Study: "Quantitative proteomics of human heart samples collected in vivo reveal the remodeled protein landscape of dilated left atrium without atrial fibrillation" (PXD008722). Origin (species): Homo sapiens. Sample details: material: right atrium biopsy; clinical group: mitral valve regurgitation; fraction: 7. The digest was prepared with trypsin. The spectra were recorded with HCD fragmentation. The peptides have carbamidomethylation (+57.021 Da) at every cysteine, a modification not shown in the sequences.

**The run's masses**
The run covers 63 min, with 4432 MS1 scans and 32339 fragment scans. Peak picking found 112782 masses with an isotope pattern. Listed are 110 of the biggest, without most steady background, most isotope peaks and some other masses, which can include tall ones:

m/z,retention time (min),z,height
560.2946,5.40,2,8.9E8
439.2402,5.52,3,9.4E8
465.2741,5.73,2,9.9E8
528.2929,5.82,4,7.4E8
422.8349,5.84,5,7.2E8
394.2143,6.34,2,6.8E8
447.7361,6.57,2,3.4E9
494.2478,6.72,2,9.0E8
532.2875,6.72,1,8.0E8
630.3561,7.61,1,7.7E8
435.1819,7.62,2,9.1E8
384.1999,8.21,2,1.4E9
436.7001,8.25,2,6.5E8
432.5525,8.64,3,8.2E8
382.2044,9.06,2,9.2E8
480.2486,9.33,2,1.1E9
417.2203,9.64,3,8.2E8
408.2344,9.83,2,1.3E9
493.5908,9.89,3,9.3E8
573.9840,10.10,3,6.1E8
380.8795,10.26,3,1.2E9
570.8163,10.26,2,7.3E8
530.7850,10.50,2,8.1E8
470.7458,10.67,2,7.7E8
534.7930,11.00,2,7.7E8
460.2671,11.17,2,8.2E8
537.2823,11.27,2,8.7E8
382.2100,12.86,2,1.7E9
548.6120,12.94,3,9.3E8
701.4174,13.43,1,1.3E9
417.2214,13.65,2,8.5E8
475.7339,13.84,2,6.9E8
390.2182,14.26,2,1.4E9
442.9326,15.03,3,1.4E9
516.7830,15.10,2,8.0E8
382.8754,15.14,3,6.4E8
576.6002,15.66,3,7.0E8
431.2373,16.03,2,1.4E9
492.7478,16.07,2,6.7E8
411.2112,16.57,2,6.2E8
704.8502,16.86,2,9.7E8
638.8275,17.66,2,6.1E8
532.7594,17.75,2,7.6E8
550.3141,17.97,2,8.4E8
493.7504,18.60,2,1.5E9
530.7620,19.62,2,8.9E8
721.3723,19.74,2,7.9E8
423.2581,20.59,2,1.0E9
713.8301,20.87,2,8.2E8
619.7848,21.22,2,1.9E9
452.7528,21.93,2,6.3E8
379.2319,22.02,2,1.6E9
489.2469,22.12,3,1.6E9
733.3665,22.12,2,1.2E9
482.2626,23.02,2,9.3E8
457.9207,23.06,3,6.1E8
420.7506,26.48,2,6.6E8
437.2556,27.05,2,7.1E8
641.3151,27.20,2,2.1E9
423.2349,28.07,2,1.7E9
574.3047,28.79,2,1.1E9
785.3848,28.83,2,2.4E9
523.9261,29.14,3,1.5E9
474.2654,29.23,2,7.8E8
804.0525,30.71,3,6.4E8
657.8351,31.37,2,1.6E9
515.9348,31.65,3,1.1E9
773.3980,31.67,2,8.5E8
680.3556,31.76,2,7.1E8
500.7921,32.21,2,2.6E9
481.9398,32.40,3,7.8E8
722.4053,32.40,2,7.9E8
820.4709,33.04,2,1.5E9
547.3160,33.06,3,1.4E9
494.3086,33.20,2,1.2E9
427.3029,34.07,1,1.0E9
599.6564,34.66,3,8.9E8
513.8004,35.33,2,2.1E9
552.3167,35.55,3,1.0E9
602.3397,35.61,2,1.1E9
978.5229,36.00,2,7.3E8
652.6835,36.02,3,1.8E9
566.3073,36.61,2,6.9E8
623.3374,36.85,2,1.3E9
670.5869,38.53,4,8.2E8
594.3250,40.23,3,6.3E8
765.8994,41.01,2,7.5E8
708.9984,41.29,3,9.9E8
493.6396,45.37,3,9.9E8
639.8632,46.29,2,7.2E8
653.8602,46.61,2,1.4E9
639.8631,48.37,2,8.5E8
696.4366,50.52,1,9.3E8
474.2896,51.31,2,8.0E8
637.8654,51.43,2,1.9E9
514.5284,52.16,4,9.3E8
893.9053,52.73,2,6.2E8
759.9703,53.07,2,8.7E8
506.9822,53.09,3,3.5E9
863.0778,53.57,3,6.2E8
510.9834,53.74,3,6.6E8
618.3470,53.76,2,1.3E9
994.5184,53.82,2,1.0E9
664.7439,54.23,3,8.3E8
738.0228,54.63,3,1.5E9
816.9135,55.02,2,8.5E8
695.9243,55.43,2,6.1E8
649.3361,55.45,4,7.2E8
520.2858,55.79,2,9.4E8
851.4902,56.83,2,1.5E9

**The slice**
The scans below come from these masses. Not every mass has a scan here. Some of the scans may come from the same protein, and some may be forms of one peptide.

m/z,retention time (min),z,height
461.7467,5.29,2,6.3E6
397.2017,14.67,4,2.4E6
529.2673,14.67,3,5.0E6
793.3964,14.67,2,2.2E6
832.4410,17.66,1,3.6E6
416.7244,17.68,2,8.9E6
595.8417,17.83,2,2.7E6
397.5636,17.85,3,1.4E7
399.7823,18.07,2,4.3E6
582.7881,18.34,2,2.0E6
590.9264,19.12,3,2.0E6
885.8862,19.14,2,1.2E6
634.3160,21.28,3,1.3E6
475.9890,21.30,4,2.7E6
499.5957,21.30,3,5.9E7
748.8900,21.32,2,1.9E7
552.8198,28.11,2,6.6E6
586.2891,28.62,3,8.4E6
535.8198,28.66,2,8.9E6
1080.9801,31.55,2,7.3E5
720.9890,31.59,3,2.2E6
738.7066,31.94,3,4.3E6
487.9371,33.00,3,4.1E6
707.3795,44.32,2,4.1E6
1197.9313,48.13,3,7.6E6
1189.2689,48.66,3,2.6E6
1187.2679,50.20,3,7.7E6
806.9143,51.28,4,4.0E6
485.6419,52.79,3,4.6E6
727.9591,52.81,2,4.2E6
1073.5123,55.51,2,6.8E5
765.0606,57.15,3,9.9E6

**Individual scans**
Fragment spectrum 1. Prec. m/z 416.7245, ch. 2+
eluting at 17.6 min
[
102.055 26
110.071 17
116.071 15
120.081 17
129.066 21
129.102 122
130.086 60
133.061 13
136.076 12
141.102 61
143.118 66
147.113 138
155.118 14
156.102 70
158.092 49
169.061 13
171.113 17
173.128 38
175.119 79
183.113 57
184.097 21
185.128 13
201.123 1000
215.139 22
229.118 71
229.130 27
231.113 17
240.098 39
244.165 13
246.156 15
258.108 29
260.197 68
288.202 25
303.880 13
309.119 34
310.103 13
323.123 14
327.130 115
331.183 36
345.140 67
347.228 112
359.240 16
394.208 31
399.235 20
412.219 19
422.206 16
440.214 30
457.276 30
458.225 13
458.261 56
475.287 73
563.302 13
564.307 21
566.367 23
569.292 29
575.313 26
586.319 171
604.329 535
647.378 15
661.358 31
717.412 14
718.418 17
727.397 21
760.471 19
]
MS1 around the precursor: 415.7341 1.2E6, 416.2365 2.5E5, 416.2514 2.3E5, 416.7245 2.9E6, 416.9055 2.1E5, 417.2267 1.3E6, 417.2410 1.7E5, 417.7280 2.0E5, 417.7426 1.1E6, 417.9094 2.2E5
Best match: DIEQSIK (prob. 0.95)
Protein: Annexin A4 (ANXA4, P09525)
Marked peaks: 147.113 [y1], 260.197 [y2], 347.228 [y3], 475.287 [y4], 604.329 [y5], 717.412 [y6], 229.118 [b2], 129.102 [y1-H2O], 130.086 [y1-NH3], 457.276 [y4-H2O], 458.261 [y4-NH3], 586.319 [y5-H2O], 201.123 [a2], 240.098 [internal EQ-H2O], 258.108 [internal EQ], 327.130 [internal EQS-H2O], 345.140 [internal EQS], 458.225 [internal IEQS], 102.055 [Imm-E]

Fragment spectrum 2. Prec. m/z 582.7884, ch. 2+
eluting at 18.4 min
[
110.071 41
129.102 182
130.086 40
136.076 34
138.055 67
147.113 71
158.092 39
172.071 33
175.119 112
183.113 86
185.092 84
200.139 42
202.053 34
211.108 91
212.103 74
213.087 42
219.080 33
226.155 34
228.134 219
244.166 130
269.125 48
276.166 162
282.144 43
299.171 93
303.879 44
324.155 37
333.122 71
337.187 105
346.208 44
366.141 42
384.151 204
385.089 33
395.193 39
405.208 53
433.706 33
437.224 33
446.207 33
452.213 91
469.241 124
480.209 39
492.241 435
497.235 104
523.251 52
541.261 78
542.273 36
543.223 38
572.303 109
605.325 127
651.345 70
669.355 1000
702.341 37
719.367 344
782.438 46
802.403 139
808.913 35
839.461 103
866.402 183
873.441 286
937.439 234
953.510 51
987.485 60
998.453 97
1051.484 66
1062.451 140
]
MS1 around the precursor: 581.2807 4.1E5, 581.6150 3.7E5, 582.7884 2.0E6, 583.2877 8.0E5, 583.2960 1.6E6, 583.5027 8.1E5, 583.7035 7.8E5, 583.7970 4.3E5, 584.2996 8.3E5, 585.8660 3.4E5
Best match: LNAM[Oxidation]NISETR (prob. 0.99)
Protein: Nebulin-related-anchoring protein (NRAP, Q86VF7)
Marked peaks: 175.119 [y1], 276.166 [y2], 405.208 [y3], 492.241 [y4], 605.325 [y5], 719.367 [y6], 866.402 [y7], 433.706 [y7++], 937.439 [y8], 1051.484 [y9], 228.134 [b2], 299.171 [b3], 446.207 [b4], 158.092 [y1-NH3], 702.341 [y6-NH3], 802.403 [y7-CH4SO], 873.441 [y8-CH4SO], 987.485 [y9-CH4SO], 211.108 [b2-NH3], 282.144 [b3-NH3], 543.223 [b5-NH3], 200.139 [a2], 333.122 [internal NAM[Oxidation]]

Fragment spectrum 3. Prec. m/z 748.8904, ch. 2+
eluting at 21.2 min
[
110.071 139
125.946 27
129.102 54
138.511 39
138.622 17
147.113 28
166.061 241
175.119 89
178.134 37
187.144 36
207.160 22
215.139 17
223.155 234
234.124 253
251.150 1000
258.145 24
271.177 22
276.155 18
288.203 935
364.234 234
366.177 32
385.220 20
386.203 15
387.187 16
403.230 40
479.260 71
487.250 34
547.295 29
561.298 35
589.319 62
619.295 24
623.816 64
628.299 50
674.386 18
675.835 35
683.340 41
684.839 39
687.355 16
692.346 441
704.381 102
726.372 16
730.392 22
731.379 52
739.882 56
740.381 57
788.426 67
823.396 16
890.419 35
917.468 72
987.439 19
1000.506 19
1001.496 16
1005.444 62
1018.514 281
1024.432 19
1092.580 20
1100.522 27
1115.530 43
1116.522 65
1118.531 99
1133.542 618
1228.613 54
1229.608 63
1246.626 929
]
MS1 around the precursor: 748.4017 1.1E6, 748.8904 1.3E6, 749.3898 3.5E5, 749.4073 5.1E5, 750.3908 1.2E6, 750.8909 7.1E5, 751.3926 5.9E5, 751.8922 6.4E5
Best match: LHIDTENLREEK (prob. 0.99)
Protein: Sarcolemmal membrane-associated protein (SLMAP, Q14BN4)
Marked peaks: 147.113 [y1], 276.155 [y2], 561.298 [y4], 674.386 [y5], 788.426 [y6], 917.468 [y7], 1018.514 [y8], 1133.542 [y9], 1246.626 [y10], 623.816 [y10++], 692.346 [y11++], 251.150 [b2], 364.234 [b3], 479.260 [b4], 823.396 [b7], 1092.580 [b9], 675.835 [b11++], 129.102 [y1-H2O], 258.145 [y2-H2O], 387.187 [y3-H2O], 386.203 [y6-NH3++], 1000.506 [y8-H2O], 1001.496 [y8-NH3], 1115.530 [y9-H2O], 1116.522 [y9-NH3], 1228.613 [y10-H2O], 1229.608 [y10-NH3], 683.340 [y11-H2O++], 223.155 [a2], 739.882 [p-H2O++], 740.381 [p-NH3++], 366.177 [internal HID], 110.071 [Imm-H]

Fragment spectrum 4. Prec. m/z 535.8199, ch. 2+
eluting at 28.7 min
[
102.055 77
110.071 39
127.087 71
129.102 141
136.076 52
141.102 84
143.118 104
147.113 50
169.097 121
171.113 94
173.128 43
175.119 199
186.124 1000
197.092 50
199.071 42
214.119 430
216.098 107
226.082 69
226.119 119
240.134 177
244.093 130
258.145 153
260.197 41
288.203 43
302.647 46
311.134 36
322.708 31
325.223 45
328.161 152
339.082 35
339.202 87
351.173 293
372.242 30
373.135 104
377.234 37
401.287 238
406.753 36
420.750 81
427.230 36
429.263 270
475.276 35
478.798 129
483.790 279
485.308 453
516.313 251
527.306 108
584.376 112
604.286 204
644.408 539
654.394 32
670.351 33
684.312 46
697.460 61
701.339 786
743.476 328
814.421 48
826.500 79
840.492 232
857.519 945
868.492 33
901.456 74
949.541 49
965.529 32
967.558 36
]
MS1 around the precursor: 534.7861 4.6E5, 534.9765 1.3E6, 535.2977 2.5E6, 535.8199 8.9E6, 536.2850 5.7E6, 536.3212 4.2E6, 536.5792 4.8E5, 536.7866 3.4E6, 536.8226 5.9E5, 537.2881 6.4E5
Best match: NVNVKDILR (prob. 0.99)
Protein: Isoform 2 of Lipopolysaccharide-responsive and beige-like anchor protein (LRBA, P50851-2) (or a close relative)
Marked peaks: 175.119 [y1], 288.203 [y2], 401.287 [y3], 516.313 [y4], 644.408 [y5], 322.708 [y5++], 743.476 [y6], 372.242 [y6++], 857.519 [y7], 429.263 [y7++], 478.798 [y8++], 214.119 [b2], 328.161 [b3], 427.230 [b4], 670.351 [b6], 840.492 [y7-NH3], 420.750 [y7-NH3++], 197.092 [b2-NH3], 311.134 [b3-NH3], 186.124 [a2], 527.306 [p-NH3++]
Another precursor seems to contribute: GLSLPPACTR [z=2] - 171.113 [b2], 258.145 [b3], 604.286 [y5], 701.339 [y6], 814.421 [y7], 901.456 [y8]

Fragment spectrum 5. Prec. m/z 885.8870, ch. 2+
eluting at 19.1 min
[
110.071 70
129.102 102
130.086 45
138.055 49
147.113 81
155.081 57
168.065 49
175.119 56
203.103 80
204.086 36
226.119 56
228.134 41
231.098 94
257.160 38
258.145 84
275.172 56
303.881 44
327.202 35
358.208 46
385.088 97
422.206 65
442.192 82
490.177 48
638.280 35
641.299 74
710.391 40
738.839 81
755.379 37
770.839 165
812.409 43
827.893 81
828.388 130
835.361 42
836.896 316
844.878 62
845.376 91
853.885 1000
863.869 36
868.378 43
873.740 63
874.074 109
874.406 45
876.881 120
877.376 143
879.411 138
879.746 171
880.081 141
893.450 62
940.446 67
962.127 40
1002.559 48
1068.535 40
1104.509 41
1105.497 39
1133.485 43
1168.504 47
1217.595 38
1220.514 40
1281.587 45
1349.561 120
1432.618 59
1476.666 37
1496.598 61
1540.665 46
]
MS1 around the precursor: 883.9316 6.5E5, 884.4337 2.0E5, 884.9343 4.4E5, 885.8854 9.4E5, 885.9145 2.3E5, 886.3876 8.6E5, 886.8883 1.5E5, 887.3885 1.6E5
Best match: TEGSDLCDRVSEM[Oxidation]QK (prob. 0.99)
Protein: Dolichyl-diphosphooligosaccharide--protein glycosyltransferase subunit 1 (RPN1, P04843)
Marked peaks: 147.113 [y1], 275.172 [y2], 422.206 [y3], 638.280 [y5], 893.450 [y7], 1168.504 [y9], 1281.587 [y10], 641.299 [y10++], 1540.665 [y13], 770.839 [y13++], 835.361 [y14++], 231.098 [b2], 490.177 [b5], 1133.485 [b10], 1220.514 [b11], 1349.561 [b12], 1496.598 [b13], 129.102 [y1-H2O], 130.086 [y1-NH3], 257.160 [y2-H2O], 258.145 [y2-NH3], 358.208 [y3-CH4SO], 1104.509 [y9-CH4SO], 1217.595 [y10-CH4SO], 1476.666 [y13-CH4SO], 738.839 [y13-CH4SO++], 203.103 [a2], 1105.497 [a10], 853.885 [p-CH4SO++], 876.881 [p-H2O++], 877.376 [p-NH3++]

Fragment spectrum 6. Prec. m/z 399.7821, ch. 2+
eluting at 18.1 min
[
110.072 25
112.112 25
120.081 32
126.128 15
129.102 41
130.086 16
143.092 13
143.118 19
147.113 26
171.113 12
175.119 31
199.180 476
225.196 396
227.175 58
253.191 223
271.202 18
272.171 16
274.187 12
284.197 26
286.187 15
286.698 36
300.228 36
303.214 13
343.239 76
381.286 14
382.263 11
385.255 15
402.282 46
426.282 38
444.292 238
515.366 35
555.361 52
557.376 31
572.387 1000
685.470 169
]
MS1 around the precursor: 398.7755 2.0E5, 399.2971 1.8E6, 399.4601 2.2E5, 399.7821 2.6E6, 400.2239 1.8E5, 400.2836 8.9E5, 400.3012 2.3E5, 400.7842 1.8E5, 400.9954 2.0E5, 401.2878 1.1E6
Best match: LIGLVRK (prob. 0.95)
Protein: Glutamyl-tRNA(Gln) amidotransferase subunit B, mitochondrial (GATB, O75879)
Marked peaks: 147.113 [y1], 303.214 [y2], 402.282 [y3], 515.366 [y4], 572.387 [y5], 286.698 [y5++], 685.470 [y6], 343.239 [y6++], 227.175 [b2], 284.197 [b3], 129.102 [y1-H2O], 130.086 [y1-NH3], 286.187 [y2-NH3], 385.255 [y3-NH3], 555.361 [y5-NH3], 199.180 [a2], 143.118 [internal IG-CO], 171.113 [internal IG], 426.282 [internal GLVR]

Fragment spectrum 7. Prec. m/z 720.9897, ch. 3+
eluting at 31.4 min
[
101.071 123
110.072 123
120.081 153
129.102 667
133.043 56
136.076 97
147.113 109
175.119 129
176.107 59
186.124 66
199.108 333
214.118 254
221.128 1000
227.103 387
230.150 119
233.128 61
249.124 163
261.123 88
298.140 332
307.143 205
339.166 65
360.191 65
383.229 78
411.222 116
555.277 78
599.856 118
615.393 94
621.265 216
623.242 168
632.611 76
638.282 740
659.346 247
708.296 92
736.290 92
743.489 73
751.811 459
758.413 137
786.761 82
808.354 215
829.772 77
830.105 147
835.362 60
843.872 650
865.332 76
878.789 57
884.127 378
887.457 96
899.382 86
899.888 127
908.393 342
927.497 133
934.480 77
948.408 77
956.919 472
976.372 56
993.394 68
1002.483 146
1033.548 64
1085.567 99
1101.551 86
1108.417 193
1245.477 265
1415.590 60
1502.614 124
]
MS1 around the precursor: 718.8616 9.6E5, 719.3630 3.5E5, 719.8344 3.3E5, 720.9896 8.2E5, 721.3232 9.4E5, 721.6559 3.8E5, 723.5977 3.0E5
Best match: TFPEAISGIHDQEDGEQCK (prob. 0.99)
Protein: Nebulin-related-anchoring protein (NRAP, Q86VF7)
Marked peaks: 147.113 [y1], 307.143 [y2], 621.265 [y5], 736.290 [y6], 865.332 [y7], 993.394 [y8], 1108.417 [y9], 1245.477 [y10], 623.242 [y10++], 1415.590 [y12], 708.296 [y12++], 1502.614 [y13], 751.811 [y13++], 808.354 [y14++], 843.872 [y15++], 908.393 [y16++], 956.919 [y17++], 638.282 [y17+++], 249.124 [b2], 129.102 [y1-H2O], 976.372 [y8-NH3], 835.362 [y15-NH3++], 899.382 [y16-H2O++], 899.888 [y16-NH3++], 948.408 [y17-NH3++], 221.128 [a2], 199.108 [internal PE-CO], 227.103 [internal PE], 298.140 [internal PEA], 411.222 [internal PEAI], 555.277 [internal PEAISG], 101.071 [Imm-Q], 110.072 [Imm-H], 120.081 [Imm-F], 133.043 [Imm-C(cam)]

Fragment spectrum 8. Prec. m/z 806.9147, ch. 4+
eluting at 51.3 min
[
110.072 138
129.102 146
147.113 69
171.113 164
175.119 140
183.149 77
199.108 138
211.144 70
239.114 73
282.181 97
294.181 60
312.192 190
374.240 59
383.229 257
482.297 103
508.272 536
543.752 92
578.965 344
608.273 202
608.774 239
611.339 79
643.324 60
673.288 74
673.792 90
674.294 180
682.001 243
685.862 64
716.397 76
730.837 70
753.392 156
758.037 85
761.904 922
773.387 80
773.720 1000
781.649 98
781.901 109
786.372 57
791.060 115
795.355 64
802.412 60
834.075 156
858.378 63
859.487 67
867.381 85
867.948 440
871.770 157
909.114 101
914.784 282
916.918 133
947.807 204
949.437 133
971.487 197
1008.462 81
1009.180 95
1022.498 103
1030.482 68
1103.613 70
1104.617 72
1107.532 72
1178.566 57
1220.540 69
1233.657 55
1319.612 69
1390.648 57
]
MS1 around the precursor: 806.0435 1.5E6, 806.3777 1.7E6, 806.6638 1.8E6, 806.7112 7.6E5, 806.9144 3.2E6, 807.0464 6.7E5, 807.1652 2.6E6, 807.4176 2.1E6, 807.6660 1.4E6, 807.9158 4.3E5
Best match: TPLAVELEVLDGHDPDPGRLLCQTRHER as its M+1 isotope (prob. 0.90)
Protein: Acyl-coenzyme A thioesterase 2, mitochondrial (ACOT2, P49753)
Marked peaks: 175.119 [y1], 761.904 [y12++], 508.272 [y12+++], 867.948 [y14++], 578.965 [y14+++], 1022.498 [y17++], 682.001 [y17+++], 758.037 [y19+++], 791.060 [y20+++], 834.075 [y21+++], 871.770 [y22+++], 914.784 [y23+++], 947.807 [y24+++], 971.487 [y25+++], 1009.180 [y26+++], 199.108 [b2], 312.192 [b3], 383.229 [b4], 482.297 [b5], 611.339 [b6], 753.392 [y12-NH3++], 294.181 [b3-H2O], 171.113 [a2], 802.412 [p-NH3++++], 183.149 [internal PL-CO], 211.144 [internal PL], 282.181 [internal PLA], 110.072 [Imm-H]

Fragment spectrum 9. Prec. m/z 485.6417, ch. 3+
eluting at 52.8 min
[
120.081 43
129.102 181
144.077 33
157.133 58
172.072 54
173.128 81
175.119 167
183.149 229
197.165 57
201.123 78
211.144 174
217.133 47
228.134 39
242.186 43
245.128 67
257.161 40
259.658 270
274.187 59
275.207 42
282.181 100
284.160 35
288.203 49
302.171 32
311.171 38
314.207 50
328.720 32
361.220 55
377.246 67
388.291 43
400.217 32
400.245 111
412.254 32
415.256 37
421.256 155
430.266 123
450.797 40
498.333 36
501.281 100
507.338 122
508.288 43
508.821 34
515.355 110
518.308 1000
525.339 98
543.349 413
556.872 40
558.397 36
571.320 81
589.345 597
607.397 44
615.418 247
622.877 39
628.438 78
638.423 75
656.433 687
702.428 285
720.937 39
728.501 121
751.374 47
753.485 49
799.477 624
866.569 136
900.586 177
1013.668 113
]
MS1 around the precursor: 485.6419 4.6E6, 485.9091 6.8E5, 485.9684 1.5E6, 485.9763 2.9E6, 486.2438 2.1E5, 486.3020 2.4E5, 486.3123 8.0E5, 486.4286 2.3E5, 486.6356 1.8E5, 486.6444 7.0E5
Best match: KTTVILPLAPFVR (prob. 0.99)
Protein: Neural cell adhesion molecule L1-like protein (CHL1, O00533)
Marked peaks: 175.119 [y1], 274.187 [y2], 421.256 [y3], 518.308 [y4], 259.658 [y4++], 589.345 [y5], 702.428 [y6], 799.477 [y7], 400.245 [y7++], 430.266 [b4], 543.349 [b5], 656.433 [b6], 328.720 [b6++], 753.485 [b7], 377.246 [b7++], 866.569 [b8], 257.161 [y2-NH3], 501.281 [y4-NH3], 412.254 [b4-H2O], 525.339 [b5-H2O], 638.423 [b6-H2O], 515.355 [a5], 628.438 [a6], 173.128 [internal TV-CO], 183.149 [internal LP-CO], 201.123 [internal TV], 211.144 [internal LP], 217.133 [internal PF-CO], 245.128 [internal PF], 282.181 [internal PLA], 284.160 [internal TTV-H2O], 302.171 [internal TTV], 314.207 [internal TVI], 415.256 [internal TTVI], 120.081 [Imm-F]

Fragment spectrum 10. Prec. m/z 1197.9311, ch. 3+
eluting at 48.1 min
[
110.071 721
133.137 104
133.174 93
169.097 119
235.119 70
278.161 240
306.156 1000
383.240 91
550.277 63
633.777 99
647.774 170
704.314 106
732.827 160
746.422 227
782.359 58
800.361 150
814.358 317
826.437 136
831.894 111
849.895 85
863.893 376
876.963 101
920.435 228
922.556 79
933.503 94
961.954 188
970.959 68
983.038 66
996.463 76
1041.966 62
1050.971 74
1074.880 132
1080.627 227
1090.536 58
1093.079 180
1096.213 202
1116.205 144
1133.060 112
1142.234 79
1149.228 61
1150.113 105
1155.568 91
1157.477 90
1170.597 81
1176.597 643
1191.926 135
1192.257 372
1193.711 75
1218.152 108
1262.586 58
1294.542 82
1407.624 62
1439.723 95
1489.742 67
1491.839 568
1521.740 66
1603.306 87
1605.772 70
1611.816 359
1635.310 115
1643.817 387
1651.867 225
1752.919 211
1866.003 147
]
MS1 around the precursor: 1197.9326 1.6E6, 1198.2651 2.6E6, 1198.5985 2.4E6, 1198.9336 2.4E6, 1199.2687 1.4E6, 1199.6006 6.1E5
Best match: unidentified

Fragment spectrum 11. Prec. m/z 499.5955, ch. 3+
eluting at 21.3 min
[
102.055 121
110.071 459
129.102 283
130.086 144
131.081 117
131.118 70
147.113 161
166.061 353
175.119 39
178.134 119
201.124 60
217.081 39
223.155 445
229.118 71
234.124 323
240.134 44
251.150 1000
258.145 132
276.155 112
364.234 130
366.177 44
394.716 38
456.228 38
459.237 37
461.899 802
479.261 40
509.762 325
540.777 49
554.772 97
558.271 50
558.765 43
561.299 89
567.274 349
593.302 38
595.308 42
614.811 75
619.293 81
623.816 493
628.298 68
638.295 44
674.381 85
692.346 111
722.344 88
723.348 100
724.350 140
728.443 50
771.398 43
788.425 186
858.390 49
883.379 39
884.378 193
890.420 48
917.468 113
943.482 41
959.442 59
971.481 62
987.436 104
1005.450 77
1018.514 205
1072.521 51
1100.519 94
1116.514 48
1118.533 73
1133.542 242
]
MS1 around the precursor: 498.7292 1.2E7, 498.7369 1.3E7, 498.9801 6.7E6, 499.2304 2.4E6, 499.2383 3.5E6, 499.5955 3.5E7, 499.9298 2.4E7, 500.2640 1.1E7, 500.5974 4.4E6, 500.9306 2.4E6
The same neutral mass as scan 3, at another charge and at about the same time. Recurring here: that scan's y4, y5, y6, y7, y8, y9, y10++ and y11++.
Best match: LHIDTENLREEK (prob. 0.99)
Protein: Sarcolemmal membrane-associated protein (SLMAP, Q14BN4)
Marked peaks: 147.113 [y1], 276.155 [y2], 561.299 [y4], 674.381 [y5], 788.425 [y6], 394.716 [y6++], 917.468 [y7], 459.237 [y7++], 1018.514 [y8], 509.762 [y8++], 1133.542 [y9], 567.274 [y9++], 623.816 [y10++], 692.346 [y11++], 461.899 [y11+++], 251.150 [b2], 364.234 [b3], 479.261 [b4], 240.134 [b4++], 129.102 [y1-H2O], 130.086 [y1-NH3], 258.145 [y2-H2O], 771.398 [y6-NH3], 1116.514 [y9-NH3], 558.271 [y9-H2O++], 558.765 [y9-NH3++], 614.811 [y10-H2O++], 223.155 [a2], 201.124 [internal ID-CO], 217.081 [internal DT], 229.118 [internal ID], 366.177 [internal HID], 102.055 [Imm-E], 110.071 [Imm-H]

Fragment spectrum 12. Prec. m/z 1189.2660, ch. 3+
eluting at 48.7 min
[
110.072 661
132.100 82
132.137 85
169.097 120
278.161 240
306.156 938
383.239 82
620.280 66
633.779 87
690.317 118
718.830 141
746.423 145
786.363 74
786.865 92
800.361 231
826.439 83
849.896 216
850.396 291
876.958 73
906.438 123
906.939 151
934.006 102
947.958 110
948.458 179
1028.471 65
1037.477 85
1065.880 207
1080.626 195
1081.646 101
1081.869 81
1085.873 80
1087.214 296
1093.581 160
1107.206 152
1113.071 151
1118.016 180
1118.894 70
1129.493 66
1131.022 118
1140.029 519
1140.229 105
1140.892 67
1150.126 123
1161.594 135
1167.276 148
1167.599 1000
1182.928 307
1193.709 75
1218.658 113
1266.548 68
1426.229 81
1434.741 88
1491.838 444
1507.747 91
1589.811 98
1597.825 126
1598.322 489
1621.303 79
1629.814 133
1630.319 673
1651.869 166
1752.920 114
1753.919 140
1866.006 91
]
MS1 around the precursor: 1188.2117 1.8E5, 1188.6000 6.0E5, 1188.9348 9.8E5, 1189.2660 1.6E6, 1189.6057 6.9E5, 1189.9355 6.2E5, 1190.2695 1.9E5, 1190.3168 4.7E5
Best match: unidentified

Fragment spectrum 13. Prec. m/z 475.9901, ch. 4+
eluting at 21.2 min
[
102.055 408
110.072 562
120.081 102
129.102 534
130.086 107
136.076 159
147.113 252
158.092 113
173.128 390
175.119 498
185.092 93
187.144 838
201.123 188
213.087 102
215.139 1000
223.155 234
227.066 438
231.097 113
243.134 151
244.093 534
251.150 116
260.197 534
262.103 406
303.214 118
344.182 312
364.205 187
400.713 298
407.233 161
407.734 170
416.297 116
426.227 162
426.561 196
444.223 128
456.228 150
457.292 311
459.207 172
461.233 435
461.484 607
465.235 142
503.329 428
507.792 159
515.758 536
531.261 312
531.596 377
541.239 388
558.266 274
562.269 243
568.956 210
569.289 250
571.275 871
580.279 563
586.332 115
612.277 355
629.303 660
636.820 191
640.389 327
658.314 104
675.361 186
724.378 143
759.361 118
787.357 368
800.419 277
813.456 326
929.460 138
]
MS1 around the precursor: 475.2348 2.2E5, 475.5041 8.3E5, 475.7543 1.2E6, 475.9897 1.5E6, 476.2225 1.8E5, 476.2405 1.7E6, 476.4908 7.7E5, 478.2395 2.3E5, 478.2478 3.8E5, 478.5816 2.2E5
Best match: KEWNALETECHSLKR (prob. 0.99)
Protein: Sarcolemmal membrane-associated protein (SLMAP, Q14BN4)
Marked peaks: 175.119 [y1], 303.214 [y2], 416.297 [y3], 503.329 [y4], 640.389 [y5], 800.419 [y6], 400.713 [y6++], 929.460 [y7], 465.235 [y7++], 515.758 [y8++], 580.279 [y9++], 636.820 [y10++], 444.223 [b3], 558.266 [b4], 629.303 [b5], 158.092 [y1-NH3], 456.228 [y7-H2O++], 571.275 [y9-H2O++], 541.239 [b4-NH3], 612.277 [b5-NH3], 724.378 [b6-H2O], 344.182 [internal LET], 102.055 [Imm-E], 110.072 [Imm-H]

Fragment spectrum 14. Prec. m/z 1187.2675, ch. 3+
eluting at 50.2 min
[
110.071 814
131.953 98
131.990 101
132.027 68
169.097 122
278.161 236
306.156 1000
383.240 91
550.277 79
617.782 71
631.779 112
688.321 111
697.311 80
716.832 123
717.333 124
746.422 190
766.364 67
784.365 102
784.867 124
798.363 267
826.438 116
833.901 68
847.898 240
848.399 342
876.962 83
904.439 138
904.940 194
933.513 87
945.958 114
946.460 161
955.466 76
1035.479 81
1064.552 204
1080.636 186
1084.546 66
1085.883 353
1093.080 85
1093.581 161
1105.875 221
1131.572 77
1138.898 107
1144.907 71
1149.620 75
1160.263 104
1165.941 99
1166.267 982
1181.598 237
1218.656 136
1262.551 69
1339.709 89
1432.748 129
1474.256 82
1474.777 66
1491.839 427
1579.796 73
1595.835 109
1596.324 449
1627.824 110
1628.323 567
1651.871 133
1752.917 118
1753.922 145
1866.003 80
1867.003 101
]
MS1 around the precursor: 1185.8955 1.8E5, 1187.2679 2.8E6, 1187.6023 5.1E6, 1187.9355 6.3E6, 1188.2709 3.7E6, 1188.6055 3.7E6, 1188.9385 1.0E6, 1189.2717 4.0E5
Best match: unidentified

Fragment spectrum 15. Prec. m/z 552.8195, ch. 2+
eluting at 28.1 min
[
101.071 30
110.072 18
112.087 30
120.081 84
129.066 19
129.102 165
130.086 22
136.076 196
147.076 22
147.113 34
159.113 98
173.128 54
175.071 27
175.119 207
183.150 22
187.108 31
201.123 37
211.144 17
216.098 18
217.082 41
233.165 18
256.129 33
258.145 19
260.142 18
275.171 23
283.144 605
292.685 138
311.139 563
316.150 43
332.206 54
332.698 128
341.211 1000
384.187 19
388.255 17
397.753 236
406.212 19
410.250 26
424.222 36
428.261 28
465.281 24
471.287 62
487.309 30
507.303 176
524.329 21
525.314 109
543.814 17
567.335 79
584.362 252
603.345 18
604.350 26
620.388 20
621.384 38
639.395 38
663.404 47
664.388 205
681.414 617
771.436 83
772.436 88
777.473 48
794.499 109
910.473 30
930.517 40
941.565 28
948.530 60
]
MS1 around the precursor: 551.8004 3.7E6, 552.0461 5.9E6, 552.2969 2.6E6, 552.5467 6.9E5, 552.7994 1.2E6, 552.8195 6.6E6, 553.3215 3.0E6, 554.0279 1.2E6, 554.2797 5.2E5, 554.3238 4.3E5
Best match: YFLPPGVRR (prob. 0.99)
Protein: Acyl-coenzyme A thioesterase 2, mitochondrial (ACOT2, P49753) (or a close relative)
Marked peaks: 175.119 [y1], 487.309 [y4], 584.362 [y5], 292.685 [y5++], 681.414 [y6], 341.211 [y6++], 794.499 [y7], 397.753 [y7++], 941.565 [y8], 471.287 [y8++], 311.139 [b2], 424.222 [b3], 930.517 [b8], 567.335 [y5-NH3], 664.388 [y6-NH3], 332.698 [y6-NH3++], 777.473 [y7-NH3], 406.212 [b3-H2O], 283.144 [a2], 543.814 [p-H2O++], 183.150 [internal LP-CO], 211.144 [internal LP], 410.250 [internal PGVR], 507.303 [internal PPGVR], 112.087 [Imm-R-NH3], 120.081 [Imm-F], 136.076 [Imm-Y]

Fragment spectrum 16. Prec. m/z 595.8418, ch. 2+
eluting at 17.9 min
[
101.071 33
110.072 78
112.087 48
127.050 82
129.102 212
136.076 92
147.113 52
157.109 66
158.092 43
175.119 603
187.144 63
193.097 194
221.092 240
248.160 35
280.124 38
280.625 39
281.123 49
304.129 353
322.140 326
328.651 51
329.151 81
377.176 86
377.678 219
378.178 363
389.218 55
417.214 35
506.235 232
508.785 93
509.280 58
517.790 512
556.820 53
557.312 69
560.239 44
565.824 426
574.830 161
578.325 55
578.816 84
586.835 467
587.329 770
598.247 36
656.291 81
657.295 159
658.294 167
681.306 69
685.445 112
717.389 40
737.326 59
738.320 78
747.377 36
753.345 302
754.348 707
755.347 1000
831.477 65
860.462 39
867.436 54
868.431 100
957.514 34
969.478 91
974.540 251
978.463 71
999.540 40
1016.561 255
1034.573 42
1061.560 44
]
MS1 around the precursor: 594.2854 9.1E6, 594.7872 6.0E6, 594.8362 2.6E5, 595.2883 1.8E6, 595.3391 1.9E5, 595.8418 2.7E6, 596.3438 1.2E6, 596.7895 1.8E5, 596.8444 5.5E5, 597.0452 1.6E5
Best match: RFSDIQIRR (prob. 0.90)
Protein: C-1-tetrahydrofolate synthase, cytoplasmic (MTHFD1, P11586)
Marked peaks: 175.119 [y1], 685.445 [y5], 1034.573 [y8], 517.790 [y8++], 506.235 [b4], 747.377 [b6], 860.462 [b7], 1016.561 [b8], 508.785 [b8++], 157.109 [y1-H2O], 158.092 [y1-NH3], 509.280 [y8-NH3++], 999.540 [b8-NH3], 586.835 [p-H2O++], 587.329 [p-NH3++], 101.071 [Imm-Q], 112.087 [Imm-R-NH3]

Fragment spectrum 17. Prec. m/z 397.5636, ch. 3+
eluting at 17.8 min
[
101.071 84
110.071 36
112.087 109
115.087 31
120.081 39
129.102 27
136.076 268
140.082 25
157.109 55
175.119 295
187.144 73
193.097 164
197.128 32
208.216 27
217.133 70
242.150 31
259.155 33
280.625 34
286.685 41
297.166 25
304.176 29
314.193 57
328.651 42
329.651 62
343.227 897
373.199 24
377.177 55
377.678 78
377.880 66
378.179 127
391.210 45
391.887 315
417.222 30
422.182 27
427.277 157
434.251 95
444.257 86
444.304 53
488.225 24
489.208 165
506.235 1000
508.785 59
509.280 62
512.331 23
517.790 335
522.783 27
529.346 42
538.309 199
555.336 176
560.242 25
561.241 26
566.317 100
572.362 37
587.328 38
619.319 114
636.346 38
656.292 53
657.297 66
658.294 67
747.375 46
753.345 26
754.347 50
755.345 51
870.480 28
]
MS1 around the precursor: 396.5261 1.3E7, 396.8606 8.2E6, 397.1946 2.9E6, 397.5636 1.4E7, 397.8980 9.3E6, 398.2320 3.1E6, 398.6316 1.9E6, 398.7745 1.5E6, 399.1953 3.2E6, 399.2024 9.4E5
The same neutral mass as scan 16, in a different charge state and at about the same time. The peaks in common include that scan's b4, b6, b8++, y1 and y8++.
Best match: RFSDIQIRR (prob. 0.99)
Protein: C-1-tetrahydrofolate synthase, cytoplasmic (MTHFD1, P11586)
Marked peaks: 175.119 [y1], 444.304 [y3], 572.362 [y4], 286.685 [y4++], 343.227 [y5++], 444.257 [y7++], 517.790 [y8++], 304.176 [b2], 391.210 [b3], 506.235 [b4], 619.319 [b5], 747.375 [b6], 508.785 [b8++], 157.109 [y1-H2O], 314.193 [y2-NH3], 427.277 [y3-NH3], 555.336 [y4-NH3], 870.480 [y7-NH3], 509.280 [y8-NH3++], 373.199 [b3-H2O], 488.225 [b4-H2O], 489.208 [b4-NH3], 391.887 [p-NH3+++], 242.150 [internal IQ], 101.071 [Imm-Q], 112.087 [Imm-R-NH3], 120.081 [Imm-F]

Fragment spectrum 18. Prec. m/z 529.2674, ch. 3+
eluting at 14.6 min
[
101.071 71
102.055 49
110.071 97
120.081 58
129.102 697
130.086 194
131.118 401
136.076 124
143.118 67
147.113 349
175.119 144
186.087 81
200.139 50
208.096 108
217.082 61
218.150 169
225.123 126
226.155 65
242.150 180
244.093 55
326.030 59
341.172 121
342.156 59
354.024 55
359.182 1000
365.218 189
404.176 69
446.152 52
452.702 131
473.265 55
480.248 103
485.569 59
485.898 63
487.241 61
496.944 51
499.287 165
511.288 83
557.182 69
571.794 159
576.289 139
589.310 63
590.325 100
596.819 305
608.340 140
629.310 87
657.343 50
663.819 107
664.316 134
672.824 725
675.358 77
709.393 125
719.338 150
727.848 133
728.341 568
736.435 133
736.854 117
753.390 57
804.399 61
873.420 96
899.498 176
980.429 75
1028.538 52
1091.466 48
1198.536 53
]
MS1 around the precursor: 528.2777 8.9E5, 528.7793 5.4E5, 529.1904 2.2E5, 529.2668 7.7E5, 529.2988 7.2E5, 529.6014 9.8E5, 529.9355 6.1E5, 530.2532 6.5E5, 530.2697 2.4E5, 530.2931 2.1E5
Best match: LQSDNEYKKDFAK (prob. 0.99)
Protein: Nebulin-related-anchoring protein (NRAP, Q86VF7)
Marked peaks: 147.113 [y1], 218.150 [y2], 365.218 [y3], 480.248 [y4], 608.340 [y5], 736.435 [y6], 899.498 [y7], 1028.538 [y8], 571.794 [y9++], 629.310 [y10++], 672.824 [y11++], 736.854 [y12++], 242.150 [b2], 129.102 [y1-H2O], 130.086 [y1-NH3], 200.139 [y2-H2O], 590.325 [y5-H2O], 663.819 [y11-H2O++], 664.316 [y11-NH3++], 727.848 [y12-H2O++], 728.341 [y12-NH3++], 225.123 [b2-NH3], 244.093 [internal NE], 446.152 [internal SDNE], 101.071 [Imm-Q], 102.055 [Imm-E], 120.081 [Imm-F], 136.076 [Imm-Y]

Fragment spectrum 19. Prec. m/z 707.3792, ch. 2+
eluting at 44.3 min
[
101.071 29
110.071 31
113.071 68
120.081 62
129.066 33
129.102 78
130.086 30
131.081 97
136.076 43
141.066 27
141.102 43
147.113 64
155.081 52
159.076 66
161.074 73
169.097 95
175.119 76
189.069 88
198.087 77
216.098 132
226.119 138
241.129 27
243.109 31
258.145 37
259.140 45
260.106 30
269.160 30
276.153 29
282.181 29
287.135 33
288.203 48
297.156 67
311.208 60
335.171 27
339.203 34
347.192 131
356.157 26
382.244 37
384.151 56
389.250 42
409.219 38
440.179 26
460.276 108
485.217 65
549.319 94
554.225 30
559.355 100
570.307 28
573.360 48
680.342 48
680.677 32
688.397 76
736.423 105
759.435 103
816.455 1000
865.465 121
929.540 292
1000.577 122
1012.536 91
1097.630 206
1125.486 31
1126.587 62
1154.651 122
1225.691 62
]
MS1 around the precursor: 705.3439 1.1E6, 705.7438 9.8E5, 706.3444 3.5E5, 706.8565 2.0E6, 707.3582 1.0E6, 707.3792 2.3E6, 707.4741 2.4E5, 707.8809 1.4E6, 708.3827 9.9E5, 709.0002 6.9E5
Best match: GMAGPAIGAEGILTR (prob. 0.99)
Protein: Nebulin-related-anchoring protein (NRAP, Q86VF7)
Marked peaks: 175.119 [y1], 389.250 [y3], 559.355 [y5], 688.397 [y6], 759.435 [y7], 816.455 [y8], 929.540 [y9], 1000.577 [y10], 1097.630 [y11], 549.319 [y11++], 1154.651 [y12], 1225.691 [y13], 189.069 [b2], 260.106 [b3], 485.217 [b6], 259.140 [y2-NH3], 161.074 [a2], 101.071 [internal AG-CO], 129.066 [internal AG], 141.102 [internal PA-CO], 155.081 [internal GP], 169.097 [internal PA], 226.119 [internal AGP], 282.181 [internal PAI], 297.156 [internal AGPA], 339.203 [internal GPAI]

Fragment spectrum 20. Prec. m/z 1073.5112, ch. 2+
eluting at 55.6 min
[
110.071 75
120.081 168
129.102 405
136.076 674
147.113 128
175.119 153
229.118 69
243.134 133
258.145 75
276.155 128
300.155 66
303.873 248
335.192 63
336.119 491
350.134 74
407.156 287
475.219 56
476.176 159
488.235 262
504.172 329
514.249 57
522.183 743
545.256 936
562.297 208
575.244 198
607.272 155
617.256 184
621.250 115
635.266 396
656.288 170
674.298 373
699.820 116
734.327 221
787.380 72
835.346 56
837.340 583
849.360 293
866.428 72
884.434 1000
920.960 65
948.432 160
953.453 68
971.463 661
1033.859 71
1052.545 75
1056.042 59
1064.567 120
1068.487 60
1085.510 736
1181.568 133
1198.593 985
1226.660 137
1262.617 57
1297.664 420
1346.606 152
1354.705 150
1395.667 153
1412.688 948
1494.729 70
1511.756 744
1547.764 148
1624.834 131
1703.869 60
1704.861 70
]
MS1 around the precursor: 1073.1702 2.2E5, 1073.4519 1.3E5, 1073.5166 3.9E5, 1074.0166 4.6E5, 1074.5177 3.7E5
Best match: DGYADIVDVLNSPLEGPDQ[Deamidated]K (prob. 0.99)
Protein: Acyl-coenzyme A thioesterase 2, mitochondrial (ACOT2, P49753) (or a close relative)
Marked peaks: 147.113 [y1], 276.155 [y2], 488.235 [y4], 545.256 [y5], 674.298 [y6], 787.380 [y7], 884.434 [y8], 971.463 [y9], 1085.510 [y10], 1198.593 [y11], 1297.664 [y12], 1412.688 [y13], 1511.756 [y14], 1624.834 [y15], 336.119 [b3], 407.156 [b4], 522.183 [b5], 635.266 [b6], 734.327 [b7], 849.360 [b8], 948.432 [b9], 129.102 [y1-H2O], 258.145 [y2-H2O], 656.288 [y6-H2O], 866.428 [y8-H2O], 953.453 [y9-H2O], 1068.487 [y10-NH3], 1181.568 [y11-NH3], 1395.667 [y13-NH3], 1494.729 [y14-NH3], 504.172 [b5-H2O], 617.256 [b6-H2O], 607.272 [a6], 229.118 [internal DI], 243.134 [internal LE], 300.155 [internal ADI], 350.134 [internal YAD], 136.076 [Imm-Y]

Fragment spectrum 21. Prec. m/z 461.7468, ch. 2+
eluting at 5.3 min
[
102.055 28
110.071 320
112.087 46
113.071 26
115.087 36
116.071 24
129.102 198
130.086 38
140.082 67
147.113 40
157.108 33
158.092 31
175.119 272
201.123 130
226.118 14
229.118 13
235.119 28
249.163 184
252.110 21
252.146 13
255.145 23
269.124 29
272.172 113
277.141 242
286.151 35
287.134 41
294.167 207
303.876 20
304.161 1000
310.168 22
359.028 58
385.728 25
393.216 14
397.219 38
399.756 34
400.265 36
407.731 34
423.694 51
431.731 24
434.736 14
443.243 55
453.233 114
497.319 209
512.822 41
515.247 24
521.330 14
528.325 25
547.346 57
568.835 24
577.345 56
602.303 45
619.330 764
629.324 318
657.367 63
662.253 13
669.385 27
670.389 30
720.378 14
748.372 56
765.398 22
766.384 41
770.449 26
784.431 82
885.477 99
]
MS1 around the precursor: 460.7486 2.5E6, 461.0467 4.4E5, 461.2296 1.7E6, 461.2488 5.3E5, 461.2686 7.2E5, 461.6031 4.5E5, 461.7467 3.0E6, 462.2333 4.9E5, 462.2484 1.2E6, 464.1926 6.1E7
Best match: HRPLDER (prob. 0.90)
Protein: WAS protein family homolog 6 (WASH6P, Q9NQA3) (or a close relative)
Marked peaks: 175.119 [y1], 304.161 [y2], 629.324 [y5], 393.216 [y6++], 294.167 [b2], 619.330 [b5], 310.168 [b5++], 748.372 [b6], 157.108 [y1-H2O], 158.092 [y1-NH3], 286.151 [y2-H2O], 287.134 [y2-NH3], 515.247 [y4-NH3], 277.141 [b2-NH3], 602.303 [b5-NH3], 720.378 [a6], 453.233 [p-NH3++], 201.123 [internal LD-CO], 229.118 [internal LD], 102.055 [Imm-E], 110.071 [Imm-H], 112.087 [Imm-R-NH3]

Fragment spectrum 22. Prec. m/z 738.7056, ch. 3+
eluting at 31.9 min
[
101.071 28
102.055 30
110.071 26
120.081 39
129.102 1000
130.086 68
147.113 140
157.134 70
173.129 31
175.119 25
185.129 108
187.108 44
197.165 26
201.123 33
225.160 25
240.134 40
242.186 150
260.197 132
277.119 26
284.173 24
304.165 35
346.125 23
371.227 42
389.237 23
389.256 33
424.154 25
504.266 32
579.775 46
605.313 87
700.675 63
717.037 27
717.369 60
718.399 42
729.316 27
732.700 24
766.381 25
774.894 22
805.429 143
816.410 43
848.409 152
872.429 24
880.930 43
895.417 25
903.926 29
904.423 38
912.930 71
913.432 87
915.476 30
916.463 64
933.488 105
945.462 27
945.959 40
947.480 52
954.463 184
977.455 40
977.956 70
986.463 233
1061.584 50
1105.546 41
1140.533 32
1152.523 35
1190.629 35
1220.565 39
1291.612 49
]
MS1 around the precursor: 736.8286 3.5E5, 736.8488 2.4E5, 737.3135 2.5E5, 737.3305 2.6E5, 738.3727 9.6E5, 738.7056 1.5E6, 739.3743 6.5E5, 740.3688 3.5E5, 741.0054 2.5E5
Best match: LKFEM[Oxidation]TEQEKQSITDELK as its M+1 isotope (prob. 0.99)
Protein: Sarcolemmal membrane-associated protein (SLMAP, Q14BN4)
Marked peaks: 147.113 [y1], 260.197 [y2], 389.237 [y3], 504.266 [y4], 605.313 [y5], 718.399 [y6], 805.429 [y7], 933.488 [y8], 1061.584 [y9], 1190.629 [y10], 774.894 [y13++], 848.409 [y14++], 986.463 [y16++], 700.675 [y17+++], 242.186 [b2], 389.256 [b3], 766.381 [b6], 895.417 [b7], 1152.523 [b9], 912.930 [b15++], 977.455 [b16++], 129.102 [y1-H2O], 130.086 [y1-NH3], 371.227 [y3-H2O], 915.476 [y8-H2O], 916.463 [y8-NH3], 816.410 [y14-CH4SO++], 954.463 [y16-CH4SO++], 977.956 [y16-NH3++], 225.160 [b2-NH3], 903.926 [b15-H2O++], 904.423 [b15-NH3++], 717.037 [p-CH4SO+++], 732.700 [p-NH3+++], 173.129 [internal SI-CO], 201.123 [internal SI], 277.119 [internal FE], 346.125 [internal TDE], 424.154 [internal FEM[Oxidation]], 101.071 [Imm-Q], 102.055 [Imm-E], 120.081 [Imm-F], 717.369 [p-CH4SO+++ isotope], 913.432 [b15++ isotope]

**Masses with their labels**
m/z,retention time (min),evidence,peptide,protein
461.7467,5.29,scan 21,HRPLDER,WASH6P (or a close relative)
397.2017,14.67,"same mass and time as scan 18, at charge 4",LQSDNEYKKDFAK,NRAP
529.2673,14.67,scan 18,LQSDNEYKKDFAK,NRAP
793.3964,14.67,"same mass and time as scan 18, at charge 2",LQSDNEYKKDFAK,NRAP
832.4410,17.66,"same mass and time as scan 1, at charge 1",DIEQSIK,ANXA4
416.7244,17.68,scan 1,DIEQSIK,ANXA4
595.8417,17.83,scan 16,RFSDIQIRR,MTHFD1
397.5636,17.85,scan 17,RFSDIQIRR,MTHFD1
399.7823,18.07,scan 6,LIGLVRK,GATB
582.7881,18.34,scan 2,LNAM[Oxidation]NISETR,NRAP
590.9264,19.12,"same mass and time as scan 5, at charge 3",TEGSDLCDRVSEM[Oxidation]QK,RPN1
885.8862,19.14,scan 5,TEGSDLCDRVSEM[Oxidation]QK,RPN1
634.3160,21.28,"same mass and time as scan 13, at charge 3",KEWNALETECHSLKR,SLMAP
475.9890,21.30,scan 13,KEWNALETECHSLKR,SLMAP
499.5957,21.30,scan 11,LHIDTENLREEK,SLMAP
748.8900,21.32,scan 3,LHIDTENLREEK,SLMAP
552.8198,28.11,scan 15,YFLPPGVRR,ACOT2 (or a close relative)
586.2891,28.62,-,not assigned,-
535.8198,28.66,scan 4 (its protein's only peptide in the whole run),NVNVKDILR,LRBA (or a close relative) (rests on one peptide)
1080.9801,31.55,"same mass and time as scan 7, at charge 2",TFPEAISGIHDQEDGEQCK,NRAP
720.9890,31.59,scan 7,TFPEAISGIHDQEDGEQCK,NRAP
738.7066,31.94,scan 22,LKFEM[Oxidation]TEQEKQSITDELK as its M+1 isotope,SLMAP
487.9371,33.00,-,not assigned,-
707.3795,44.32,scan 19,GMAGPAIGAEGILTR,NRAP
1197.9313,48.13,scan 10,not assigned,-
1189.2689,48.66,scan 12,not assigned,-
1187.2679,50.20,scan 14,not assigned,-
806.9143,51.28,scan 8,TPLAVELEVLDGHDPDPGRLLCQTRHER as its M+1 isotope,ACOT2
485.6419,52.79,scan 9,KTTVILPLAPFVR,CHL1
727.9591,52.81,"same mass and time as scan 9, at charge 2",KTTVILPLAPFVR,CHL1
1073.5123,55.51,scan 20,DGYADIVDVLNSPLEGPDQ[Deamidated]K,ACOT2 (or a close relative)
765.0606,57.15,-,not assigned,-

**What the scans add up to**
- Scans 2, 7, 18 and 19: 4 peptides of Nebulin-related-anchoring protein (NRAP, Q86VF7). These scans cover residues 78-96, 274-288, 1019-1028 and 1583-1595 of its 1730 residues.
- Scans 3, 11, 13 and 22: 3 peptides of Sarcolemmal membrane-associated protein (SLMAP, Q14BN4). These scans cover residues 555-566, 664-678 and 766-783 of its 828 residues.
- Scans 8, 15 and 20: 3 peptides of Acyl-coenzyme A thioesterase 2, mitochondrial (ACOT2, P49753). These scans cover residues 162-198 and 349-368 of its 483 residues. 2 of the peptides could also come from a close relative.